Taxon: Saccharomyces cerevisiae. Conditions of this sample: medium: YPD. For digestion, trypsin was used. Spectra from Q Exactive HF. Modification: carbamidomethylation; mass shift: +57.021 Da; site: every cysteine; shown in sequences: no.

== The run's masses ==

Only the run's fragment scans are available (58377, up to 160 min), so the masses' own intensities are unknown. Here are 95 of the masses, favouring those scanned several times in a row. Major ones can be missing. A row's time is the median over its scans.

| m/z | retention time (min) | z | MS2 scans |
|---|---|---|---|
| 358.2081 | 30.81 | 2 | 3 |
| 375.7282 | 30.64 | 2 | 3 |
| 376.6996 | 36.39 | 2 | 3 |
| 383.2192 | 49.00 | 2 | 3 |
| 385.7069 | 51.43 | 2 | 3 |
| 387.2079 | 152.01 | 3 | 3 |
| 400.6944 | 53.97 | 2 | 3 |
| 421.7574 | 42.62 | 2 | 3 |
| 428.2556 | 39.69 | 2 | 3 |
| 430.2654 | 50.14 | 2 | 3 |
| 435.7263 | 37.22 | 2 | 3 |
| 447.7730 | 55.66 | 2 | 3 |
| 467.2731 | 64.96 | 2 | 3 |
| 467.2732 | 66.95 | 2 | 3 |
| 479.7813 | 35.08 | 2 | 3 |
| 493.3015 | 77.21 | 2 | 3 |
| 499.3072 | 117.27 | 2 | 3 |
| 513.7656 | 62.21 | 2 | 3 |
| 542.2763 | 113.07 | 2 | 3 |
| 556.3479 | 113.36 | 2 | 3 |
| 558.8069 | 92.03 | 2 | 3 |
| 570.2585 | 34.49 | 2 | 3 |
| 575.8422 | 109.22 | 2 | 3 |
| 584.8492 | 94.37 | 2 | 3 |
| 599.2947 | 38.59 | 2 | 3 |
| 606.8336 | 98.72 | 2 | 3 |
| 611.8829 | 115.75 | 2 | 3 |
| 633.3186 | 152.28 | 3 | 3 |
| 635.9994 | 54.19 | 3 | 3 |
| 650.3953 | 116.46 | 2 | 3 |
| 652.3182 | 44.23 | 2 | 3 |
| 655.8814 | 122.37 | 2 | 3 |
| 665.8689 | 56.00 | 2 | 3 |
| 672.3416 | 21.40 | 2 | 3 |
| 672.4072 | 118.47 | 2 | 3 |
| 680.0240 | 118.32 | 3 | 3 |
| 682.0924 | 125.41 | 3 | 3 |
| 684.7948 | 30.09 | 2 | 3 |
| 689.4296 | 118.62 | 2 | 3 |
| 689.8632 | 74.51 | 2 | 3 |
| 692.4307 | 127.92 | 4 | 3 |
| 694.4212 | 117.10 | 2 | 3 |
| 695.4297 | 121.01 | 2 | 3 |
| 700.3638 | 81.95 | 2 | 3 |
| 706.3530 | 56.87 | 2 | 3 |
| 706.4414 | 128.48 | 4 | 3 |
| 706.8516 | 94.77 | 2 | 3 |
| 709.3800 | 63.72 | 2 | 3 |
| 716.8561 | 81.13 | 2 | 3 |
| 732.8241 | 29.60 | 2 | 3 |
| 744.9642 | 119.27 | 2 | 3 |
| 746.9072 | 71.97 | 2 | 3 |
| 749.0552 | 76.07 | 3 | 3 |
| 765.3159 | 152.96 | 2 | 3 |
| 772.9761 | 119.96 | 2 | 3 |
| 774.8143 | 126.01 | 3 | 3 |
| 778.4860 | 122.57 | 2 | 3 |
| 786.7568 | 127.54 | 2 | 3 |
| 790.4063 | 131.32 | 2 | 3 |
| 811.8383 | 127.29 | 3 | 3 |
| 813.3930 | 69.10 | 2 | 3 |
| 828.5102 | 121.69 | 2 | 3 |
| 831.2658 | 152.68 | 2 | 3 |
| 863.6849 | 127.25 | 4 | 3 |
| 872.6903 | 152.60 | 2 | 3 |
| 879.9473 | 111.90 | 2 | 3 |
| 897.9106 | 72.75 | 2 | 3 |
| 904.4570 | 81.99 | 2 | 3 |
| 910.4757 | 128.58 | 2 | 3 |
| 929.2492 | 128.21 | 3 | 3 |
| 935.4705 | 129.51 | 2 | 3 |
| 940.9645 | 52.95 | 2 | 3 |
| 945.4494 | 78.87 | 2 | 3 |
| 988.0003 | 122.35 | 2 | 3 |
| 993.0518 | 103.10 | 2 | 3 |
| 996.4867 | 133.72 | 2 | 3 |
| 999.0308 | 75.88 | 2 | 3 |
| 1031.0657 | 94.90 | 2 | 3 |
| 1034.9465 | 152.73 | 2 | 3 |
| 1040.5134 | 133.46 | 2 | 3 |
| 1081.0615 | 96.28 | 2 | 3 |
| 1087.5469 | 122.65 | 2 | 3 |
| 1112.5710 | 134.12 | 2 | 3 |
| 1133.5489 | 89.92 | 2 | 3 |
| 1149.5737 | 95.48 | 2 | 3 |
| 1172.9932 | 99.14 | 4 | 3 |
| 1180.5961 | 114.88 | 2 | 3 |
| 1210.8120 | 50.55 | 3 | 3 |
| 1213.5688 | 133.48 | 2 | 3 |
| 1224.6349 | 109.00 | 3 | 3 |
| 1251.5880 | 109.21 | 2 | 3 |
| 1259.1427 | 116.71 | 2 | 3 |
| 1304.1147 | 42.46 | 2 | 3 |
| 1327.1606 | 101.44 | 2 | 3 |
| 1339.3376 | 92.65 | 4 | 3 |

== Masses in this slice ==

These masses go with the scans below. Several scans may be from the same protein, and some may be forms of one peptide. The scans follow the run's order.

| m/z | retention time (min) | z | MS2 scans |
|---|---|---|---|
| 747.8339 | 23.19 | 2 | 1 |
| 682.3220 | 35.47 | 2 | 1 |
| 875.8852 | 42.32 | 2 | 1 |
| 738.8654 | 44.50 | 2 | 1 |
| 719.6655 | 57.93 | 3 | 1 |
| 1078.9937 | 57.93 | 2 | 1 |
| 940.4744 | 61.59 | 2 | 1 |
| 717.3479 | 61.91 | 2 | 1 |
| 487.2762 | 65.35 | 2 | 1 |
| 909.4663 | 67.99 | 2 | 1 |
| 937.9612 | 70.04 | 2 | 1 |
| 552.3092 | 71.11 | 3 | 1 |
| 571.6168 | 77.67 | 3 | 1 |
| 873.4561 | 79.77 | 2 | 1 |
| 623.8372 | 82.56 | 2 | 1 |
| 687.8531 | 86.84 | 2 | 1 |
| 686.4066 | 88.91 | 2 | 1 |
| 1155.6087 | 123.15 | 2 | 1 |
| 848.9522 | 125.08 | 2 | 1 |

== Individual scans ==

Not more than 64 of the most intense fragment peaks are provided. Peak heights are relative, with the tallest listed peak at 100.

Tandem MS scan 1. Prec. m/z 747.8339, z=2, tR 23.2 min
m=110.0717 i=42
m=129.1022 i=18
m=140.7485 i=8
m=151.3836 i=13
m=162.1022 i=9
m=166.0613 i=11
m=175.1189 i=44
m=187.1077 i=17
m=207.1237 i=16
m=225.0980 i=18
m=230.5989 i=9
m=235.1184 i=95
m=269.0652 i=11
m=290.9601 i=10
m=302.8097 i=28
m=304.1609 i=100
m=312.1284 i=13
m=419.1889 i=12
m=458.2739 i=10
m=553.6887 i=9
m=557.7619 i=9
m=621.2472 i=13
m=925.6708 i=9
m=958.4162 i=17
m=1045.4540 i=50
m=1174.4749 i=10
Peptide call: DVPHSSHISDDER selected as M+1 (secure, 99%)
From: Protein MLP1 (MLP1, Q02455)
Ion assignments:
immonium H: 110.07
y1: 175.12
a2: 187.11
internal-PH-CO: 207.12
internal-HS: 225.10
internal-PH: 235.12
y2: 304.16
internal-HSS: 312.13
y3: 419.19
y5: 621.25
y8: 958.42
y9: 1045.45

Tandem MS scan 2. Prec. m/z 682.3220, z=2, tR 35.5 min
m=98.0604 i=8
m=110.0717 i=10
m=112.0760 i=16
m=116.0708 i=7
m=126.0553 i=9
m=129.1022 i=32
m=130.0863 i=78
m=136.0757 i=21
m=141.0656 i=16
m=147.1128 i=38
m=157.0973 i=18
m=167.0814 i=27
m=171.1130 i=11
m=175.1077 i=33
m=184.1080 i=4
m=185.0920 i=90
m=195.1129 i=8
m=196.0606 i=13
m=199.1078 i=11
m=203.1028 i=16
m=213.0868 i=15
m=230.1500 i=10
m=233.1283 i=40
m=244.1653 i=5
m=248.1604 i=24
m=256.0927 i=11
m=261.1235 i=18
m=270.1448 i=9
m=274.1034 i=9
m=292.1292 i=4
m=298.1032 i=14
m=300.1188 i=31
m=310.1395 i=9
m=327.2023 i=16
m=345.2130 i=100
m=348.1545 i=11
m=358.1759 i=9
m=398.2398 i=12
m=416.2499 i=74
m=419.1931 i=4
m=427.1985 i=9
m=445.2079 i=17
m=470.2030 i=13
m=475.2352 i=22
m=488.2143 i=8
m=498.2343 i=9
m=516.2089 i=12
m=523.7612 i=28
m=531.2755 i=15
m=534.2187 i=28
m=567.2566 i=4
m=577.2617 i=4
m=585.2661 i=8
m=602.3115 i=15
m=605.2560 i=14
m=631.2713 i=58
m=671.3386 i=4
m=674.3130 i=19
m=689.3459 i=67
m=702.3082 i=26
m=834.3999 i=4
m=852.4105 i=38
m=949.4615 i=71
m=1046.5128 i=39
Peptide call: TTDPPYSADAPTK (secure, 99%)
From: Actin-related protein 2/3 complex subunit 5 (ARC15, P40518)
Ion assignments:
y1-H2O: 129.10
y1-NH3: 130.09
immonium Y: 136.08
y1: 147.11
internal-PT-CO: 171.11
a2: 175.11
b2-H2O: 185.09
internal-PP: 195.11
internal-PT: 199.11
b2: 203.10
internal-DP: 213.09
y2-H2O: 230.15
internal-PY-CO: 233.13
y2: 248.16
internal-SAD-H2O: 256.09
internal-PY: 261.12
internal-APT: 270.14
internal-SAD: 274.10
b3-H2O: 300.12
internal-DPP: 310.14
y3-H2O: 327.20
y3: 345.21
internal-PYS: 348.15
internal-PPY: 358.18
y4-H2O: 398.24
y4: 416.25
internal-PYSA: 419.19
internal-PPYS: 445.21
y9 2+: 475.24
y10 2+: 523.76
y5: 531.28
internal-PYSAD: 534.22
y6: 602.31
internal-PYSADA: 605.26
internal-PPYSAD: 631.27
y7-H2O: 671.34
y7: 689.35
y8-H2O: 834.40
y8: 852.41
y9: 949.46
y10: 1046.51

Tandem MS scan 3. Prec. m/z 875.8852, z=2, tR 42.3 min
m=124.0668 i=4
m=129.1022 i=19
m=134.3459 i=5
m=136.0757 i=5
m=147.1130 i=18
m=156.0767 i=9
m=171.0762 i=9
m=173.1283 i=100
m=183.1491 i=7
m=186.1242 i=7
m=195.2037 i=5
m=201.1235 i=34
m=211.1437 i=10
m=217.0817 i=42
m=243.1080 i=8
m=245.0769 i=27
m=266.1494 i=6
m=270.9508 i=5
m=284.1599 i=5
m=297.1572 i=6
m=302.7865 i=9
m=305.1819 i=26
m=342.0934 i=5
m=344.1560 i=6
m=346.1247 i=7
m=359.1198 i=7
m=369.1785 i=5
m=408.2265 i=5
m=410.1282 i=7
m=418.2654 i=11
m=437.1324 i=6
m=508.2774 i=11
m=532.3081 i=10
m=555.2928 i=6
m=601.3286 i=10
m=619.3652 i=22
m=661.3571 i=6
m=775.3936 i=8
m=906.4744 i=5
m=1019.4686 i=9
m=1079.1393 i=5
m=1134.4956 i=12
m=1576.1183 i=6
Peptide call: SITDEADEDNENLSAK (secure, 99%)
From: Protein MLP1 (MLP1, Q02455)
Ion assignments:
y1-H2O: 129.10
y1: 147.11
a2: 173.13
b2: 201.12
internal-TD: 217.08
internal-DE: 245.08
b3-H2O: 284.16
y3: 305.18
internal-TDE: 346.12
internal-EDN: 359.12
y4: 418.27
y5: 532.31
y6: 661.36
y7: 775.39
y9: 1019.47
y10: 1134.50

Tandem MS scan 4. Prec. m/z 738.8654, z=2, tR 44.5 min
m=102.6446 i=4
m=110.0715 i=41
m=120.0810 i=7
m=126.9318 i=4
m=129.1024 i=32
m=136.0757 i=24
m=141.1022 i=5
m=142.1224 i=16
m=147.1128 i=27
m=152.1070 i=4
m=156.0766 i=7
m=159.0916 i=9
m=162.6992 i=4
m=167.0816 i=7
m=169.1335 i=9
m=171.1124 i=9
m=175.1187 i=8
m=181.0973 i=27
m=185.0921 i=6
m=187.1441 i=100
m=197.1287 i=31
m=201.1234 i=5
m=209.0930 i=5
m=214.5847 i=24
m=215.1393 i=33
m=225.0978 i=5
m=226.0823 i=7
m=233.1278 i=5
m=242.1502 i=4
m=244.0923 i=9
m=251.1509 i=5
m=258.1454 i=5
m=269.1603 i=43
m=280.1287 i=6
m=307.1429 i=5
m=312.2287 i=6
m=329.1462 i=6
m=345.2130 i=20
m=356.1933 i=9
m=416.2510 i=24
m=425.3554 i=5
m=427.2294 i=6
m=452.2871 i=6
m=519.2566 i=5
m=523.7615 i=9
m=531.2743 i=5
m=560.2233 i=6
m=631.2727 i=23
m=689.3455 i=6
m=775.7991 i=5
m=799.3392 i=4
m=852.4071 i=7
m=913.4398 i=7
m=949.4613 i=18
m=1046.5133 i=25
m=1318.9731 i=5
Relative to scan 2, the neutral mass is about 113.09 Da heavier. Recurring here: that scan's y3, y4, y5, y7, y8, y9, y10 and y10 2+.
Peptide call: LTTDPPYSADAPTK (secure, 99%)
From: Actin-related protein 2/3 complex subunit 5 (ARC15, P40518)
Ion assignments:
y1-H2O: 129.10
immonium Y: 136.08
y1: 147.11
a2: 187.14
b2-H2O: 197.13
b2: 215.14
y3: 345.21
y4: 416.25
y10 2+: 523.76
y5: 531.27
internal-PPYSAD: 631.27
y7: 689.35
y8: 852.41
y9: 949.46
y10: 1046.51

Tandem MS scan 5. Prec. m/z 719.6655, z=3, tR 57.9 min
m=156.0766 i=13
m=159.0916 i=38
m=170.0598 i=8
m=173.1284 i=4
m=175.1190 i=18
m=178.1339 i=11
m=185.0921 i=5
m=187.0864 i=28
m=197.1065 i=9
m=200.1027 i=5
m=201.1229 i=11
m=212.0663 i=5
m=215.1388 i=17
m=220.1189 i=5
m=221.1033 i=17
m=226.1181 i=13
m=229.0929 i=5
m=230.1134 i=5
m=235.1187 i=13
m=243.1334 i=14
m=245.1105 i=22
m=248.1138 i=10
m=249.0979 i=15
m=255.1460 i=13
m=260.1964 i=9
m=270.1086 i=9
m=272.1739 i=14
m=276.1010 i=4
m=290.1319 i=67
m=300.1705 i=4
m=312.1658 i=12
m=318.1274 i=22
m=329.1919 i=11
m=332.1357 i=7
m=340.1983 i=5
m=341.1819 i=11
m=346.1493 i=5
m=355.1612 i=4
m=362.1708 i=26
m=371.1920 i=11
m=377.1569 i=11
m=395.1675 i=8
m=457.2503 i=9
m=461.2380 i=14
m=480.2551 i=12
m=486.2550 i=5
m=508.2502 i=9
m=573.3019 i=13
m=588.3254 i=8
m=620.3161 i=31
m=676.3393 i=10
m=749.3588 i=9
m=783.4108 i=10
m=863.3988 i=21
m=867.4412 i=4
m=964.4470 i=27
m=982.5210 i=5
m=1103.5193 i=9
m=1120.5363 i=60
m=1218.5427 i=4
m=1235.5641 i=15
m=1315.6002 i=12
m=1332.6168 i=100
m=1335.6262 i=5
Peptide call: MWLEQHPDGVTNEYQGPR (secure, 98%)
From: Adenylate kinase isoenzyme 6 homolog FAP7 (FAP7, Q12055)
Ion assignments:
immonium W: 159.09
internal-VT-CO: 173.13
y1: 175.12
internal-VT: 201.12
internal-LE-CO: 215.14
internal-HP: 235.12
internal-LE: 243.13
y2-NH3: 255.15
internal-PDG: 270.11
y2: 272.17
a2: 290.13
internal-WL: 300.17
y3-NH3: 312.17
b2: 318.13
y3: 329.19
internal-LEQ: 371.19
internal-EQH-H2O: 377.16
internal-EQH: 395.17
y4: 457.25
internal-LEQH: 508.25
y5: 620.32
y6: 749.36
y7: 863.40
y8: 964.45
y10-NH3: 1103.52
y10: 1120.54
y11-NH3: 1218.54
y11: 1235.56
y12-NH3: 1315.60
y12: 1332.62

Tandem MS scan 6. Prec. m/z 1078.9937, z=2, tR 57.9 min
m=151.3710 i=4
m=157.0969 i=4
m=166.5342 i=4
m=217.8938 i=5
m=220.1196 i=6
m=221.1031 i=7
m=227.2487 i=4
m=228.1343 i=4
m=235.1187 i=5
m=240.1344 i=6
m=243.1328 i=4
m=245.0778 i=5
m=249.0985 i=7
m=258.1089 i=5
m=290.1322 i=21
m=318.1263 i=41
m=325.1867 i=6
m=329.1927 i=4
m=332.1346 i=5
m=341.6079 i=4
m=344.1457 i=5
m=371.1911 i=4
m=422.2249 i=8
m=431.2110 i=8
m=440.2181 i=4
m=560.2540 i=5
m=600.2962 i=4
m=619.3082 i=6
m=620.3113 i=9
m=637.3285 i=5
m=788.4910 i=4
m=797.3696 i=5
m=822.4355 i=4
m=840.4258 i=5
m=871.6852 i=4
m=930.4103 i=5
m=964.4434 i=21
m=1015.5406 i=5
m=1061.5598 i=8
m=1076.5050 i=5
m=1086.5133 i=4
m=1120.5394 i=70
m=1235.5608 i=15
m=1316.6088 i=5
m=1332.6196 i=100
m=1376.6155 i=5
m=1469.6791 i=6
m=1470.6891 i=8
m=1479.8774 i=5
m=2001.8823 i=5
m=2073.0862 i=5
The same neutral mass as scan 5, at another charge and at about the same time. Recurring here: scan 5's b2, y3, y5, y8, y10, y11 and y12.
Peptide call: MWLEQHPDGVTNEYQGPR (secure, 99%)
From: Adenylate kinase isoenzyme 6 homolog FAP7 (FAP7, Q12055)
Ion assignments:
internal-GV: 157.10
internal-HP: 235.12
internal-LE: 243.13
internal-EQ: 258.11
a2: 290.13
b2: 318.13
y3: 329.19
internal-LEQ: 371.19
b3: 431.21
y4-NH3: 440.22
b4: 560.25
y5: 620.31
y8: 964.44
y10: 1120.54
y11: 1235.56
y12: 1332.62
y13: 1469.68
y13 iso1: 1470.69

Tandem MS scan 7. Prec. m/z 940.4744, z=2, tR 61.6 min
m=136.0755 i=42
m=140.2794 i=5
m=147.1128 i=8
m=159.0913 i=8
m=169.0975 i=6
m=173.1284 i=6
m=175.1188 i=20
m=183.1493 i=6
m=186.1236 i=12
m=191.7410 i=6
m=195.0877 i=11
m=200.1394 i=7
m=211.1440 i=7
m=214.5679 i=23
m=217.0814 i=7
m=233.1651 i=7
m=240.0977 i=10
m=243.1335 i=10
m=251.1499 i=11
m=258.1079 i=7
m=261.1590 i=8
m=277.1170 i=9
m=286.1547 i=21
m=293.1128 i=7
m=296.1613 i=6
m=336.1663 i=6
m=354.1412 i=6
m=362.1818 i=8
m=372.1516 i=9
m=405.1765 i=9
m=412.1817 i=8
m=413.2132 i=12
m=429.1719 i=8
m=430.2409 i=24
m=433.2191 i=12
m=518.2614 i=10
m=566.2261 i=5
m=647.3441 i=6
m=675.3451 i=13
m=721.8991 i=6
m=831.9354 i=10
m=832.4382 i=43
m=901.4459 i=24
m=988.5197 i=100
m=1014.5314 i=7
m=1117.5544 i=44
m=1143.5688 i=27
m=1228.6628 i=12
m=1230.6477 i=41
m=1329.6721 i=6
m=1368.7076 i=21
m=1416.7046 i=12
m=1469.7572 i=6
Peptide call: TDPPTHLEPSFNIPASR selected as M+1 (probable, 90%)
From: Protein MLP1 (MLP1, Q02455)
Ion assignments:
y1: 175.12
b2: 217.08
internal-PPT: 296.16
internal-PTH: 336.17
y4-NH3: 413.21
y4: 430.24
internal-PPTH: 433.22
y12-H2O 2+: 675.35
y15 2+: 831.94
y15 2+ iso1: 832.44
y9: 988.52
y10: 1117.55
y11: 1230.65

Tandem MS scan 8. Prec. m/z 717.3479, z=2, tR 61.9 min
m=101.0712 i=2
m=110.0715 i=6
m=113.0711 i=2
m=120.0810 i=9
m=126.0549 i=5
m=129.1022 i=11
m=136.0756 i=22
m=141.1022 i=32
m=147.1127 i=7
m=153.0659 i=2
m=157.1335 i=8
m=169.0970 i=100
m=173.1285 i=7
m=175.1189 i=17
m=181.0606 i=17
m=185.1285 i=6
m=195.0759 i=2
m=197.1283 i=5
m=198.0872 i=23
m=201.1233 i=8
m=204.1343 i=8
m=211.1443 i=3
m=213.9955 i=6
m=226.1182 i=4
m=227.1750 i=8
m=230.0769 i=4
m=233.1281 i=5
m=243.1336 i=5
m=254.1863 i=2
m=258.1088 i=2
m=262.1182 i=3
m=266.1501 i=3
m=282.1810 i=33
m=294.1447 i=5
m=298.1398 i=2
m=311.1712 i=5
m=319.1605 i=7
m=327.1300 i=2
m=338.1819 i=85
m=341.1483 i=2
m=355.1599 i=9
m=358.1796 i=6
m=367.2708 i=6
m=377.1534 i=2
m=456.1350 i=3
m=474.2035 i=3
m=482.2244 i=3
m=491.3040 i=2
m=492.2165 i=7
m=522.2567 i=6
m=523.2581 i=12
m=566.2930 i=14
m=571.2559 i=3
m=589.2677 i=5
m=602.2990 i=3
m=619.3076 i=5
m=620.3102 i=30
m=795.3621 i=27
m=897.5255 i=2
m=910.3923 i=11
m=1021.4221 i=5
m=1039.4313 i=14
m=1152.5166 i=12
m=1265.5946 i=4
Peptide call: PAILEDGGDIDYR (secure, 99%)
From: NifU-like protein, mitochondrial (NFU1, P32860)
Ion assignments:
immonium Y: 136.08
a2: 141.10
internal-AI-CO: 157.13
b2: 169.10
y1: 175.12
internal-AI: 185.13
internal-IL: 227.18
internal-DGG: 230.08
internal-LE: 243.13
a3: 254.19
b3: 282.18
y2: 338.18
y4: 566.29
y7: 795.36
y8: 910.39
y9-H2O: 1021.42
y9: 1039.43
y10: 1152.52
y11: 1265.59

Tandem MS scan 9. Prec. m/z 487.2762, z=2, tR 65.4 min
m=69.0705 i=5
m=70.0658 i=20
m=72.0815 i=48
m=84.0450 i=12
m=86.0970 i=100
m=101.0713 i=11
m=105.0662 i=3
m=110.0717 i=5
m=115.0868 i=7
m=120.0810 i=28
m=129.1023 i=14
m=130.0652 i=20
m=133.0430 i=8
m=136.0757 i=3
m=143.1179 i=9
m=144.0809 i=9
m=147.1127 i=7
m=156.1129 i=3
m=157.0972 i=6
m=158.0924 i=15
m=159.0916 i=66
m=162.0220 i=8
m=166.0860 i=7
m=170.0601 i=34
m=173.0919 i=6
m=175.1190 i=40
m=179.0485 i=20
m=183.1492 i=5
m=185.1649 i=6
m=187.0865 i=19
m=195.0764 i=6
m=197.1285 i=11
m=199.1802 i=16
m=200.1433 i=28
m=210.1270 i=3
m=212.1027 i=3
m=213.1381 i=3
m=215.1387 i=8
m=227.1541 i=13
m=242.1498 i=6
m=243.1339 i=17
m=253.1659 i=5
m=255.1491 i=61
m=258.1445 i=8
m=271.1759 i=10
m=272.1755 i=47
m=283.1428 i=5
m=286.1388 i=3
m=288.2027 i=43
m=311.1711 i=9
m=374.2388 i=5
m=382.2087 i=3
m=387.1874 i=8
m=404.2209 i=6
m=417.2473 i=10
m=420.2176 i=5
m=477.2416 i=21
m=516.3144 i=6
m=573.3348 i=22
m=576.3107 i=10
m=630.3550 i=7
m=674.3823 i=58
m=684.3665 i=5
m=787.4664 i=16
Peptide call: WLEKELR (secure, 98%)
From: Protein MLP1 (MLP1, Q02455)
Ion assignments:
immonium E-H2O: 84.05
immonium L/I: 86.10
y1-NH3: 158.09
immonium W: 159.09
y1: 175.12
y2-NH3: 271.18
a2: 272.18
y2: 288.20
internal-EKE: 387.19
y3: 417.25
y5: 674.38
y6: 787.47

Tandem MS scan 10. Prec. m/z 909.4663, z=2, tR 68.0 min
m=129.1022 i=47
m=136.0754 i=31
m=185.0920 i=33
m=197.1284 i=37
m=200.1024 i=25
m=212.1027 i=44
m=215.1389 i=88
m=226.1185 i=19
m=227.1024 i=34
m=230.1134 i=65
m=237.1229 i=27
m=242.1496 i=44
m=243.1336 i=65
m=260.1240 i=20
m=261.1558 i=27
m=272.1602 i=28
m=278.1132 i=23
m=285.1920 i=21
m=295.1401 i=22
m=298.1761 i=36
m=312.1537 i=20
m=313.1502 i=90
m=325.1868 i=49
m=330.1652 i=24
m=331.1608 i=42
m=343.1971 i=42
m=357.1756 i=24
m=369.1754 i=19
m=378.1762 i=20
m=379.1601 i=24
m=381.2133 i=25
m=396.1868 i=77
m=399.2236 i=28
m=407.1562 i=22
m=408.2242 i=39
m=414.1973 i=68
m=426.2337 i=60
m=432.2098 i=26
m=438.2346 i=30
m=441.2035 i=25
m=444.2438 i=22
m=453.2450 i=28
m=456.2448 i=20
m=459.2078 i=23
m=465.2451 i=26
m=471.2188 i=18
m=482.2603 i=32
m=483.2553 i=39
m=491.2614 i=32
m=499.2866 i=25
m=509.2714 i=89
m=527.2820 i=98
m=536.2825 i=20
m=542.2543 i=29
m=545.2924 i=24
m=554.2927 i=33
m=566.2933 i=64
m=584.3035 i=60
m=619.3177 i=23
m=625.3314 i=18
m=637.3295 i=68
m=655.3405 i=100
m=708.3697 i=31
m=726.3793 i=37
Peptide call: LESEIENLKEELENK selected as M+1 (outside chance, 25%)
From: Protein MLP1 (MLP1, Q02455), if the peptide is right
Ion assignments:
y1-H2O: 129.10
a2: 215.14
b2: 243.13
y2: 261.16
b3-H2O: 312.15
b3: 330.17
b4-H2O: 441.20
b4: 459.21
b5-H2O: 554.29
b10-H2O 2+: 584.30

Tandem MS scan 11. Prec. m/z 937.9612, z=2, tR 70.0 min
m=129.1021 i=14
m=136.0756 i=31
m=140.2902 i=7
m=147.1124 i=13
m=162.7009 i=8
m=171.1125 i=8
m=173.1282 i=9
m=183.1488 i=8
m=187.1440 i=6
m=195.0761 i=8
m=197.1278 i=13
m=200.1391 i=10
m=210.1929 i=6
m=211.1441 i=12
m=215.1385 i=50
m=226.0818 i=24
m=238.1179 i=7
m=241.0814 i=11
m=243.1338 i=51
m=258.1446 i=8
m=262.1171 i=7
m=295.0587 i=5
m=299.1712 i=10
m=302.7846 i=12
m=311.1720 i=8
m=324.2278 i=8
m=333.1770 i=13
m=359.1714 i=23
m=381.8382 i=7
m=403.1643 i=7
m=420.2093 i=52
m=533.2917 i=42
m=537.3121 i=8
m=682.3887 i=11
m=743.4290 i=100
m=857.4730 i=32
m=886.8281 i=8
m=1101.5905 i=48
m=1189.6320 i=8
Peptide call: IEENSNSPFNPLLSGEK (secure, 99%)
From: Protein MLP1 (MLP1, Q02455)
Ion assignments:
y1-H2O: 129.10
y1: 147.11
internal-PL-CO: 183.15
internal-PL: 211.14
a2: 215.14
b2: 243.13
y2-H2O: 258.14
internal-FN: 262.12
internal-PLL: 324.23
y3: 333.18
internal-PFN: 359.17
y4: 420.21
y5: 533.29
internal-PFNPLL: 682.39
y7: 743.43
y8: 857.47
y10: 1101.59

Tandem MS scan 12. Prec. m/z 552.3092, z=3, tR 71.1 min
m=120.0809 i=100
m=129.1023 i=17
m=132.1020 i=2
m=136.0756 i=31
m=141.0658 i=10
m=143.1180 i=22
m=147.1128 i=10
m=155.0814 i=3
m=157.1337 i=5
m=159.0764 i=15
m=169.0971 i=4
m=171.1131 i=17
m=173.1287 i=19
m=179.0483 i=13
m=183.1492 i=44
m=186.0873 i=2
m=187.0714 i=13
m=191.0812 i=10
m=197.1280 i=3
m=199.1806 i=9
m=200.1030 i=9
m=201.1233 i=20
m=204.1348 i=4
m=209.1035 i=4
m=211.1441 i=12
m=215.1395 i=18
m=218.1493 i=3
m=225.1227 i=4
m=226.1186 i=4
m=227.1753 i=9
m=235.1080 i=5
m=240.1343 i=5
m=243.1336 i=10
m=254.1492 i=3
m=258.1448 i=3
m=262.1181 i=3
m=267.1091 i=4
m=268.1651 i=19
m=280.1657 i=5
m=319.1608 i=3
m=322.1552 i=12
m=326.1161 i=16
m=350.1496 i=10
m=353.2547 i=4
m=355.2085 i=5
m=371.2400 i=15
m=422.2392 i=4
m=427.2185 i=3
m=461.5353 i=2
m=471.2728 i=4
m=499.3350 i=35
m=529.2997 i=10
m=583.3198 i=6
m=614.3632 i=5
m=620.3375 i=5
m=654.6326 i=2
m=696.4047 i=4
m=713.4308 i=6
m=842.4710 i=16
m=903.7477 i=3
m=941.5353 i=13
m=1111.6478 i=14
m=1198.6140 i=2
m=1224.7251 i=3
Peptide call: GEFPIGIVEVDKPVR (secure, 99%)
From: Bifunctional protein RIB2 (RIB2, Q12362)
Ion assignments:
immonium F: 120.08
a2: 159.08
b2: 187.07
internal-PIG: 268.17
y3: 371.24
y8 2+: 471.27
y4: 499.34
y5: 614.36
y6-NH3: 696.40
y6: 713.43
y7: 842.47
y8: 941.54
y10: 1111.65
y11: 1224.73

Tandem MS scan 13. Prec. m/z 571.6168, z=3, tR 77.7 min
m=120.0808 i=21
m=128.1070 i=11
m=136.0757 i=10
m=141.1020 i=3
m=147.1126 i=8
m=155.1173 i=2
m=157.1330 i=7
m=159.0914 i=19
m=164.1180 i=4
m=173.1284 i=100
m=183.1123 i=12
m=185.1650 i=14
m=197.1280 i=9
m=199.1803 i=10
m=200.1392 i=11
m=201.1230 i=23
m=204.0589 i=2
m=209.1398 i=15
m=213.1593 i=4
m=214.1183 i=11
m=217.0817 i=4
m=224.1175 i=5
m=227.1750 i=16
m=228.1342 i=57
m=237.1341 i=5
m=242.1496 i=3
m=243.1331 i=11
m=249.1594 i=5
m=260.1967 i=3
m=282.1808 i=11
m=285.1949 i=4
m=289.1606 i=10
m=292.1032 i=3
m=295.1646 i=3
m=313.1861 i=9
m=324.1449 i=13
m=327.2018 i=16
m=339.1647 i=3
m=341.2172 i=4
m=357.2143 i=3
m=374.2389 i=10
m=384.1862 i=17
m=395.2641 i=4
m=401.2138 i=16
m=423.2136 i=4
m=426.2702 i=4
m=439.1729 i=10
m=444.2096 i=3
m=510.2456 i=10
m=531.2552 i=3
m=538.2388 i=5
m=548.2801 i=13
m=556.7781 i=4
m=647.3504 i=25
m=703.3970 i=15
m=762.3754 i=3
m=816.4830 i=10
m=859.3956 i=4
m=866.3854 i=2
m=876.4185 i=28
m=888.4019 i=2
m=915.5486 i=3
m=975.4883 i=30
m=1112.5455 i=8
Peptide call: SIVDWHVNDVFPER (secure, 99%)
From: Adenylate kinase isoenzyme 6 homolog FAP7 (FAP7, Q12055)
Ion assignments:
immonium F: 120.08
immonium W: 159.09
a2: 173.13
b2-H2O: 183.11
internal-IV-CO: 185.17
b2: 201.12
internal-HV-CO: 209.14
internal-IV: 213.16
internal-VN: 214.12
internal-HV: 237.13
b3-H2O: 282.18
internal-WH: 324.14
y3-NH3: 384.19
y3: 401.21
internal-WHV: 423.21
internal-DWH: 439.17
y4-NH3: 531.26
internal-VDWH: 538.24
y4: 548.28
y9 2+: 556.78
y5: 647.35
y6: 762.38
y7-NH3: 859.40
y7: 876.42
y8: 975.49
y9: 1112.55

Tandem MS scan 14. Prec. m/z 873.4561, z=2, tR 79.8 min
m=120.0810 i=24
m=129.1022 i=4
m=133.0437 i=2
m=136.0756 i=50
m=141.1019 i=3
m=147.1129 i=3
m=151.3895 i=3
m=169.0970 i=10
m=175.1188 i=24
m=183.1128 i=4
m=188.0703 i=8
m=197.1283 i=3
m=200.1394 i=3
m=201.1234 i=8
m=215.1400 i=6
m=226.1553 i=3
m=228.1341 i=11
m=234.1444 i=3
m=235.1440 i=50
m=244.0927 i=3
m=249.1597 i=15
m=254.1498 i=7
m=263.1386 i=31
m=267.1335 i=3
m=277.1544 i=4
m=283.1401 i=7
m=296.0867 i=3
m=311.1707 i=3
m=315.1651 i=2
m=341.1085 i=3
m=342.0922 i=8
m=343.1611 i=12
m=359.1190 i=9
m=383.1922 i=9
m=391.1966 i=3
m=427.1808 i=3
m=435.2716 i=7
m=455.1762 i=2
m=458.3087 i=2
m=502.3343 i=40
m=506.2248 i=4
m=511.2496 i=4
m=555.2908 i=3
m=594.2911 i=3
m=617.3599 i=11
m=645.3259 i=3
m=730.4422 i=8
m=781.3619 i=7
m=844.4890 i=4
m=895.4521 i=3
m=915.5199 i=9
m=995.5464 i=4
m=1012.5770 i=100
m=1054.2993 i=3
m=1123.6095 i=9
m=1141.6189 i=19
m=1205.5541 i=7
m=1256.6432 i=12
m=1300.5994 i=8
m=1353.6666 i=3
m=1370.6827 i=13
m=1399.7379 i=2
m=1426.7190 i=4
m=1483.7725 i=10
Peptide call: VYLNDEPANLDTIIR (secure, 99%)
From: Bifunctional protein RIB2 (RIB2, Q12362)
Ion assignments:
immonium Y: 136.08
internal-PA-CO: 141.10
internal-PA: 169.10
y1: 175.12
internal-TI-H2O: 197.13
internal-LN-CO: 200.14
internal-TI: 215.14
internal-LN: 228.13
a2: 235.14
internal-YL-CO: 249.16
b2: 263.14
internal-YL: 277.15
internal-PAN: 283.14
internal-NDE-H2O: 341.11
internal-LND: 343.16
internal-NDE: 359.12
internal-YLN: 391.20
y4: 502.33
internal-YLND: 506.22
internal-PANLD: 511.25
y5: 617.36
y6: 730.44
y7: 844.49
y8: 915.52
y9-NH3: 995.55
y9: 1012.58
y10-H2O: 1123.61
y10: 1141.62
y11: 1256.64
y12-NH3: 1353.67
y12: 1370.68
y13: 1483.77

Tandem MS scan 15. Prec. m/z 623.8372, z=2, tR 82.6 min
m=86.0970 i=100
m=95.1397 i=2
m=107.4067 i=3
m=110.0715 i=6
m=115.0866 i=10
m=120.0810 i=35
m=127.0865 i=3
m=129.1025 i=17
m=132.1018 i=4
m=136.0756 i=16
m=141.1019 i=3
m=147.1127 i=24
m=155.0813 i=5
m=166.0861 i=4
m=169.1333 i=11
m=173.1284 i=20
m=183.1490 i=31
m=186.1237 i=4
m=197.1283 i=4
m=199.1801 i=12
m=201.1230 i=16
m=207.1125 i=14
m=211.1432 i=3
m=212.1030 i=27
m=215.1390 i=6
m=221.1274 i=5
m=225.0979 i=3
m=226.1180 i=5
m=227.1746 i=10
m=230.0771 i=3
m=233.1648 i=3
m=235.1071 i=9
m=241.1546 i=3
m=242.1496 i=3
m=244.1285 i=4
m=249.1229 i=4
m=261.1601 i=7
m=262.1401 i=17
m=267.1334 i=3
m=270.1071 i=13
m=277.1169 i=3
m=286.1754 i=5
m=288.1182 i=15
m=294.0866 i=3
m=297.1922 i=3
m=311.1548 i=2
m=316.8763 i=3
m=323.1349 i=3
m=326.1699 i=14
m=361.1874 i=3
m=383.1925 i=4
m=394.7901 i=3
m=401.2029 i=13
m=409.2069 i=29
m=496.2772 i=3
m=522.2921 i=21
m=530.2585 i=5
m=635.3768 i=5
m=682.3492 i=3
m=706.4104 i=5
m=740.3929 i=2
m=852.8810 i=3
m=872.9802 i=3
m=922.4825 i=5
Peptide call: GGPLDTAILFDK (secure, 99%)
From: Carbamoyl phosphate synthase arginine-specific small chain (CPA1, P07258)
Ion assignments:
immonium L/I: 86.10
immonium F: 120.08
internal-GP-CO: 127.09
y1-H2O: 129.10
y1: 147.11
internal-GP: 155.08
internal-PL-CO: 183.15
internal-IL-CO: 199.18
internal-PL: 211.14
b3: 212.10
internal-IL: 227.17
internal-LF-CO: 233.16
y2-H2O: 244.13
internal-LF: 261.16
y2: 262.14
internal-DTA-H2O: 270.11
internal-TAI: 286.18
internal-DTA: 288.12
internal-PLD: 326.17
internal-GPLD: 383.19
internal-LDTA: 401.20
y3: 409.21
y4: 522.29
y5: 635.38
y6: 706.41
y8: 922.48

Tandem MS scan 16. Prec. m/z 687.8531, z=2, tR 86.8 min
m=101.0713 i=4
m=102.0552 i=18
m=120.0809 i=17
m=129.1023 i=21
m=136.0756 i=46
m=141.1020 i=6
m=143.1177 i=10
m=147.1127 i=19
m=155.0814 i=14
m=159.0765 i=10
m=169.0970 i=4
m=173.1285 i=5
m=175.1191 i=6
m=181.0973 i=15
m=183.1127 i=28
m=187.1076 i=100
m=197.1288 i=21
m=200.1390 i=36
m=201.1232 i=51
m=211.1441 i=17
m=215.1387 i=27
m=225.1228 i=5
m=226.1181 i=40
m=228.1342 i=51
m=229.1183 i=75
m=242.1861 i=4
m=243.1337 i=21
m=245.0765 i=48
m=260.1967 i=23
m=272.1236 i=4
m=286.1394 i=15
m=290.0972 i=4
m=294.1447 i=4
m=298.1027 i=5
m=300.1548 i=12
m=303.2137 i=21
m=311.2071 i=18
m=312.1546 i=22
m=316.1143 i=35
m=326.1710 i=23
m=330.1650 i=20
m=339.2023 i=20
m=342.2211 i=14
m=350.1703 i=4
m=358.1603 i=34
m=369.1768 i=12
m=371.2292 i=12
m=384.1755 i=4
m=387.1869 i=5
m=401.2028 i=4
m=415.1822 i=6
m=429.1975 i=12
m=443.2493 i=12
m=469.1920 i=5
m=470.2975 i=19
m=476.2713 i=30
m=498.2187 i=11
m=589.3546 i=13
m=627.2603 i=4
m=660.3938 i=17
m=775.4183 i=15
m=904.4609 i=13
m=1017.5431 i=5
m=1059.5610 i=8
Peptide call: IDELEDALSELK (secure, 99%)
From: Protein MLP1 (MLP1, Q02455)
Ion assignments:
immonium E: 102.06
y1-H2O: 129.10
y1: 147.11
a2: 201.12
b2: 229.12
y2-H2O: 242.19
y2: 260.20
internal-EDA-H2O: 298.10
internal-DAL: 300.15
internal-EDA: 316.11
a3: 330.17
b3: 358.16
y3-H2O: 371.23
internal-DALS: 387.19
internal-ALSE: 401.20
internal-LEDA: 429.20
internal-LSEL: 443.25
y4: 476.27
y5: 589.35
y6: 660.39
y7: 775.42
y8: 904.46
y9: 1017.54

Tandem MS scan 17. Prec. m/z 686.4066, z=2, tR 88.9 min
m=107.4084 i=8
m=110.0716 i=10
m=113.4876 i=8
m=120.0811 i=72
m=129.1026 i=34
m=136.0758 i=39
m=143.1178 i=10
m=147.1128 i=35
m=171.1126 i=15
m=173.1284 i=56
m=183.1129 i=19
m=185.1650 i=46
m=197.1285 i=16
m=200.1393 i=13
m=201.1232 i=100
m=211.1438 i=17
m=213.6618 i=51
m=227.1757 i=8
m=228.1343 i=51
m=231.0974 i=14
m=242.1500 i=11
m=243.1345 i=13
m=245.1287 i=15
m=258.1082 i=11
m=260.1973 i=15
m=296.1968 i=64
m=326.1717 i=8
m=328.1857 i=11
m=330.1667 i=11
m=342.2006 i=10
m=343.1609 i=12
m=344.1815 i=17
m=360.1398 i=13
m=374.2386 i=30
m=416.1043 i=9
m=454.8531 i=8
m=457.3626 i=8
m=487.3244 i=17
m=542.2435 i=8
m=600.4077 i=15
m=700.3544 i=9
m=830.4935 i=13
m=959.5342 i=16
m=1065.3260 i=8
Peptide call: LSIVETELLNLK (secure, 99%)
From: Protein MLP1 (MLP1, Q02455)
Ion assignments:
y1-H2O: 129.10
y1: 147.11
a2: 173.13
b2-H2O: 183.11
b2: 201.12
y2: 260.20
b3-H2O: 296.20
internal-TEL-H2O: 326.17
internal-VET: 330.17
internal-IVE: 342.20
internal-TEL: 344.18
internal-ETE: 360.14
y3: 374.24
y4: 487.32
y5: 600.41
y7: 830.49
y8: 959.53

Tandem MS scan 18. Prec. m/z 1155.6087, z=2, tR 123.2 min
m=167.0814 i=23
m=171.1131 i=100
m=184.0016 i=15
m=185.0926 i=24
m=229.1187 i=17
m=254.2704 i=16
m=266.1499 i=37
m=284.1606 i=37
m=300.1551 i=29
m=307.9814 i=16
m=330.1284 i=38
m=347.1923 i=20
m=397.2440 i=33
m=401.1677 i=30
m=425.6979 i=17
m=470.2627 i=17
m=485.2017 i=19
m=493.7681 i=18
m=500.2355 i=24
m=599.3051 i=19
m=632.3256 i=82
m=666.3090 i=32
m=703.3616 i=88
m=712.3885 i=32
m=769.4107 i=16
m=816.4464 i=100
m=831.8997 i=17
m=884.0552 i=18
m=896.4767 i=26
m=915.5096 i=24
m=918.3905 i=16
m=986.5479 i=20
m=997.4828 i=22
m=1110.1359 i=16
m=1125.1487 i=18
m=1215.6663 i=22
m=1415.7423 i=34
Peptide call: VAVDDPSVLAEVEAVLAGVEAEK (probable, 90%)
From: High-affinity hexose transporter HXT6 (HXT6, P39003) (or a close relative)
Ion assignments:
internal-PS-H2O: 167.08
b2: 171.11
internal-PS: 185.09
internal-EV: 229.12
internal-PSV-H2O: 266.15
internal-PSV: 284.16
internal-AEV: 300.16
internal-VDD: 330.13
y3: 347.19
internal-PSVL: 397.24
internal-AVDD: 401.17
b5: 500.24
y6: 632.33
b7-H2O: 666.31
y7: 703.36
y8: 816.45
b9: 896.48
y9: 915.51
y10: 986.55

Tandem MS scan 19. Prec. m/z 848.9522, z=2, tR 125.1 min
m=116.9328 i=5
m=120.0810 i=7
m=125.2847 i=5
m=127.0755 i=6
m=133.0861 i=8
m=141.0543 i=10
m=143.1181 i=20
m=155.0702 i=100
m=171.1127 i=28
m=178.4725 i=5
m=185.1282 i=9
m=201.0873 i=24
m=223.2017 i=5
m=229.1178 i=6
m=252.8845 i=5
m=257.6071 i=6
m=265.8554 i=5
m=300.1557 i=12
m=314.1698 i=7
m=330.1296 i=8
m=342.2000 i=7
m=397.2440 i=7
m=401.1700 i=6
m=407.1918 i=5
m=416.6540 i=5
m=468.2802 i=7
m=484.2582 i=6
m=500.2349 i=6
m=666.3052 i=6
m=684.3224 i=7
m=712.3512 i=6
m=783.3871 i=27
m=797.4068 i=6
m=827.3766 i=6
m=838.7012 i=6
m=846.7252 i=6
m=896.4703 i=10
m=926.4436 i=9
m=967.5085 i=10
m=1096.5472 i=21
Against scan 18, this peptide measures about 613.31 Da lighter. Recurring here: that scan's b2, b5 and b9.
Peptide call: VAVDDPSVLAEVEAVLA (probable, 90%)
From: High-affinity hexose transporter HXT6 (HXT6, P39003) (or a close relative)
Ion assignments:
a2: 143.12
b2: 171.11
y2-H2O: 185.13
internal-AEV: 300.16
internal-LAE: 314.17
internal-VDD: 330.13
internal-PSVL: 397.24
internal-PSVLA: 468.28
b5: 500.23
b7-H2O: 666.31
b7: 684.32
b8: 783.39
b9: 896.47
b10: 967.51
b11: 1096.55

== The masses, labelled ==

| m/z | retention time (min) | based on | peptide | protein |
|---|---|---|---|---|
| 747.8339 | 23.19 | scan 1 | DVPHSSHISDDER selected as M+1 | MLP1 |
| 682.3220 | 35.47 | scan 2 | TTDPPYSADAPTK | ARC15 |
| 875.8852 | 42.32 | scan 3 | SITDEADEDNENLSAK | MLP1 |
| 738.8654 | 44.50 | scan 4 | LTTDPPYSADAPTK | ARC15 |
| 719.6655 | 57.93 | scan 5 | MWLEQHPDGVTNEYQGPR | FAP7 |
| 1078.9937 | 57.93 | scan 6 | MWLEQHPDGVTNEYQGPR | FAP7 |
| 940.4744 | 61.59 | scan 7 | TDPPTHLEPSFNIPASR selected as M+1 | MLP1 |
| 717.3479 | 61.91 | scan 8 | PAILEDGGDIDYR | NFU1 |
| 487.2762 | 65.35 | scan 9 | WLEKELR | MLP1 |
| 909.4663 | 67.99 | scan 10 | LESEIENLKEELENK selected as M+1 (only a guess) | MLP1, if the peptide is right |
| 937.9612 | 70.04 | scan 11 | IEENSNSPFNPLLSGEK | MLP1 |
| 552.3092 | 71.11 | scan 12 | GEFPIGIVEVDKPVR | RIB2 |
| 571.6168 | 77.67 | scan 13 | SIVDWHVNDVFPER | FAP7 |
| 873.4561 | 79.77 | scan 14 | VYLNDEPANLDTIIR | RIB2 |
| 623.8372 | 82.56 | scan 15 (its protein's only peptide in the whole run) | GGPLDTAILFDK | CPA1 (rests on one peptide) |
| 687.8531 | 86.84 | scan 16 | IDELEDALSELK | MLP1 |
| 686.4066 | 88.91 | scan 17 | LSIVETELLNLK | MLP1 |
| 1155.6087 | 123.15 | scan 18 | VAVDDPSVLAEVEAVLAGVEAEK | HXT6 (or a close relative) |
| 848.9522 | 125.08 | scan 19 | VAVDDPSVLAEVEAVLA | HXT6 (or a close relative) |

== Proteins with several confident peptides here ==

- Scans 1, 3, 7, 9, 11, 16 and 17: 7 peptides of Protein MLP1 (MLP1, Q02455). These scans cover residues 213-219, 366-381, 742-753, 809-820, 1605-1617, 1697-1713 and 1752-1768 of its 1875 residues. Scan 10 may belong here too.
- Scans 2 and 4: 2 peptides of Actin-related protein 2/3 complex subunit 5 (ARC15, P40518). These scans cover residues 61-74 of its 154 residues.
- Scans 5, 6 and 13: 2 peptides of Adenylate kinase isoenzyme 6 homolog FAP7 (FAP7, Q12055). These scans cover residues 79-92 and 170-187 of its 197 residues.
- Scans 12 and 14: 2 peptides of Bifunctional protein RIB2 (RIB2, Q12362). These scans cover residues 126-140 and 249-263 of its 591 residues.
- Scans 18 and 19: 2 peptides of High-affinity hexose transporter HXT6 (HXT6, P39003). These scans cover residues 282-304 of its 570 residues. Each could also come from a close relative.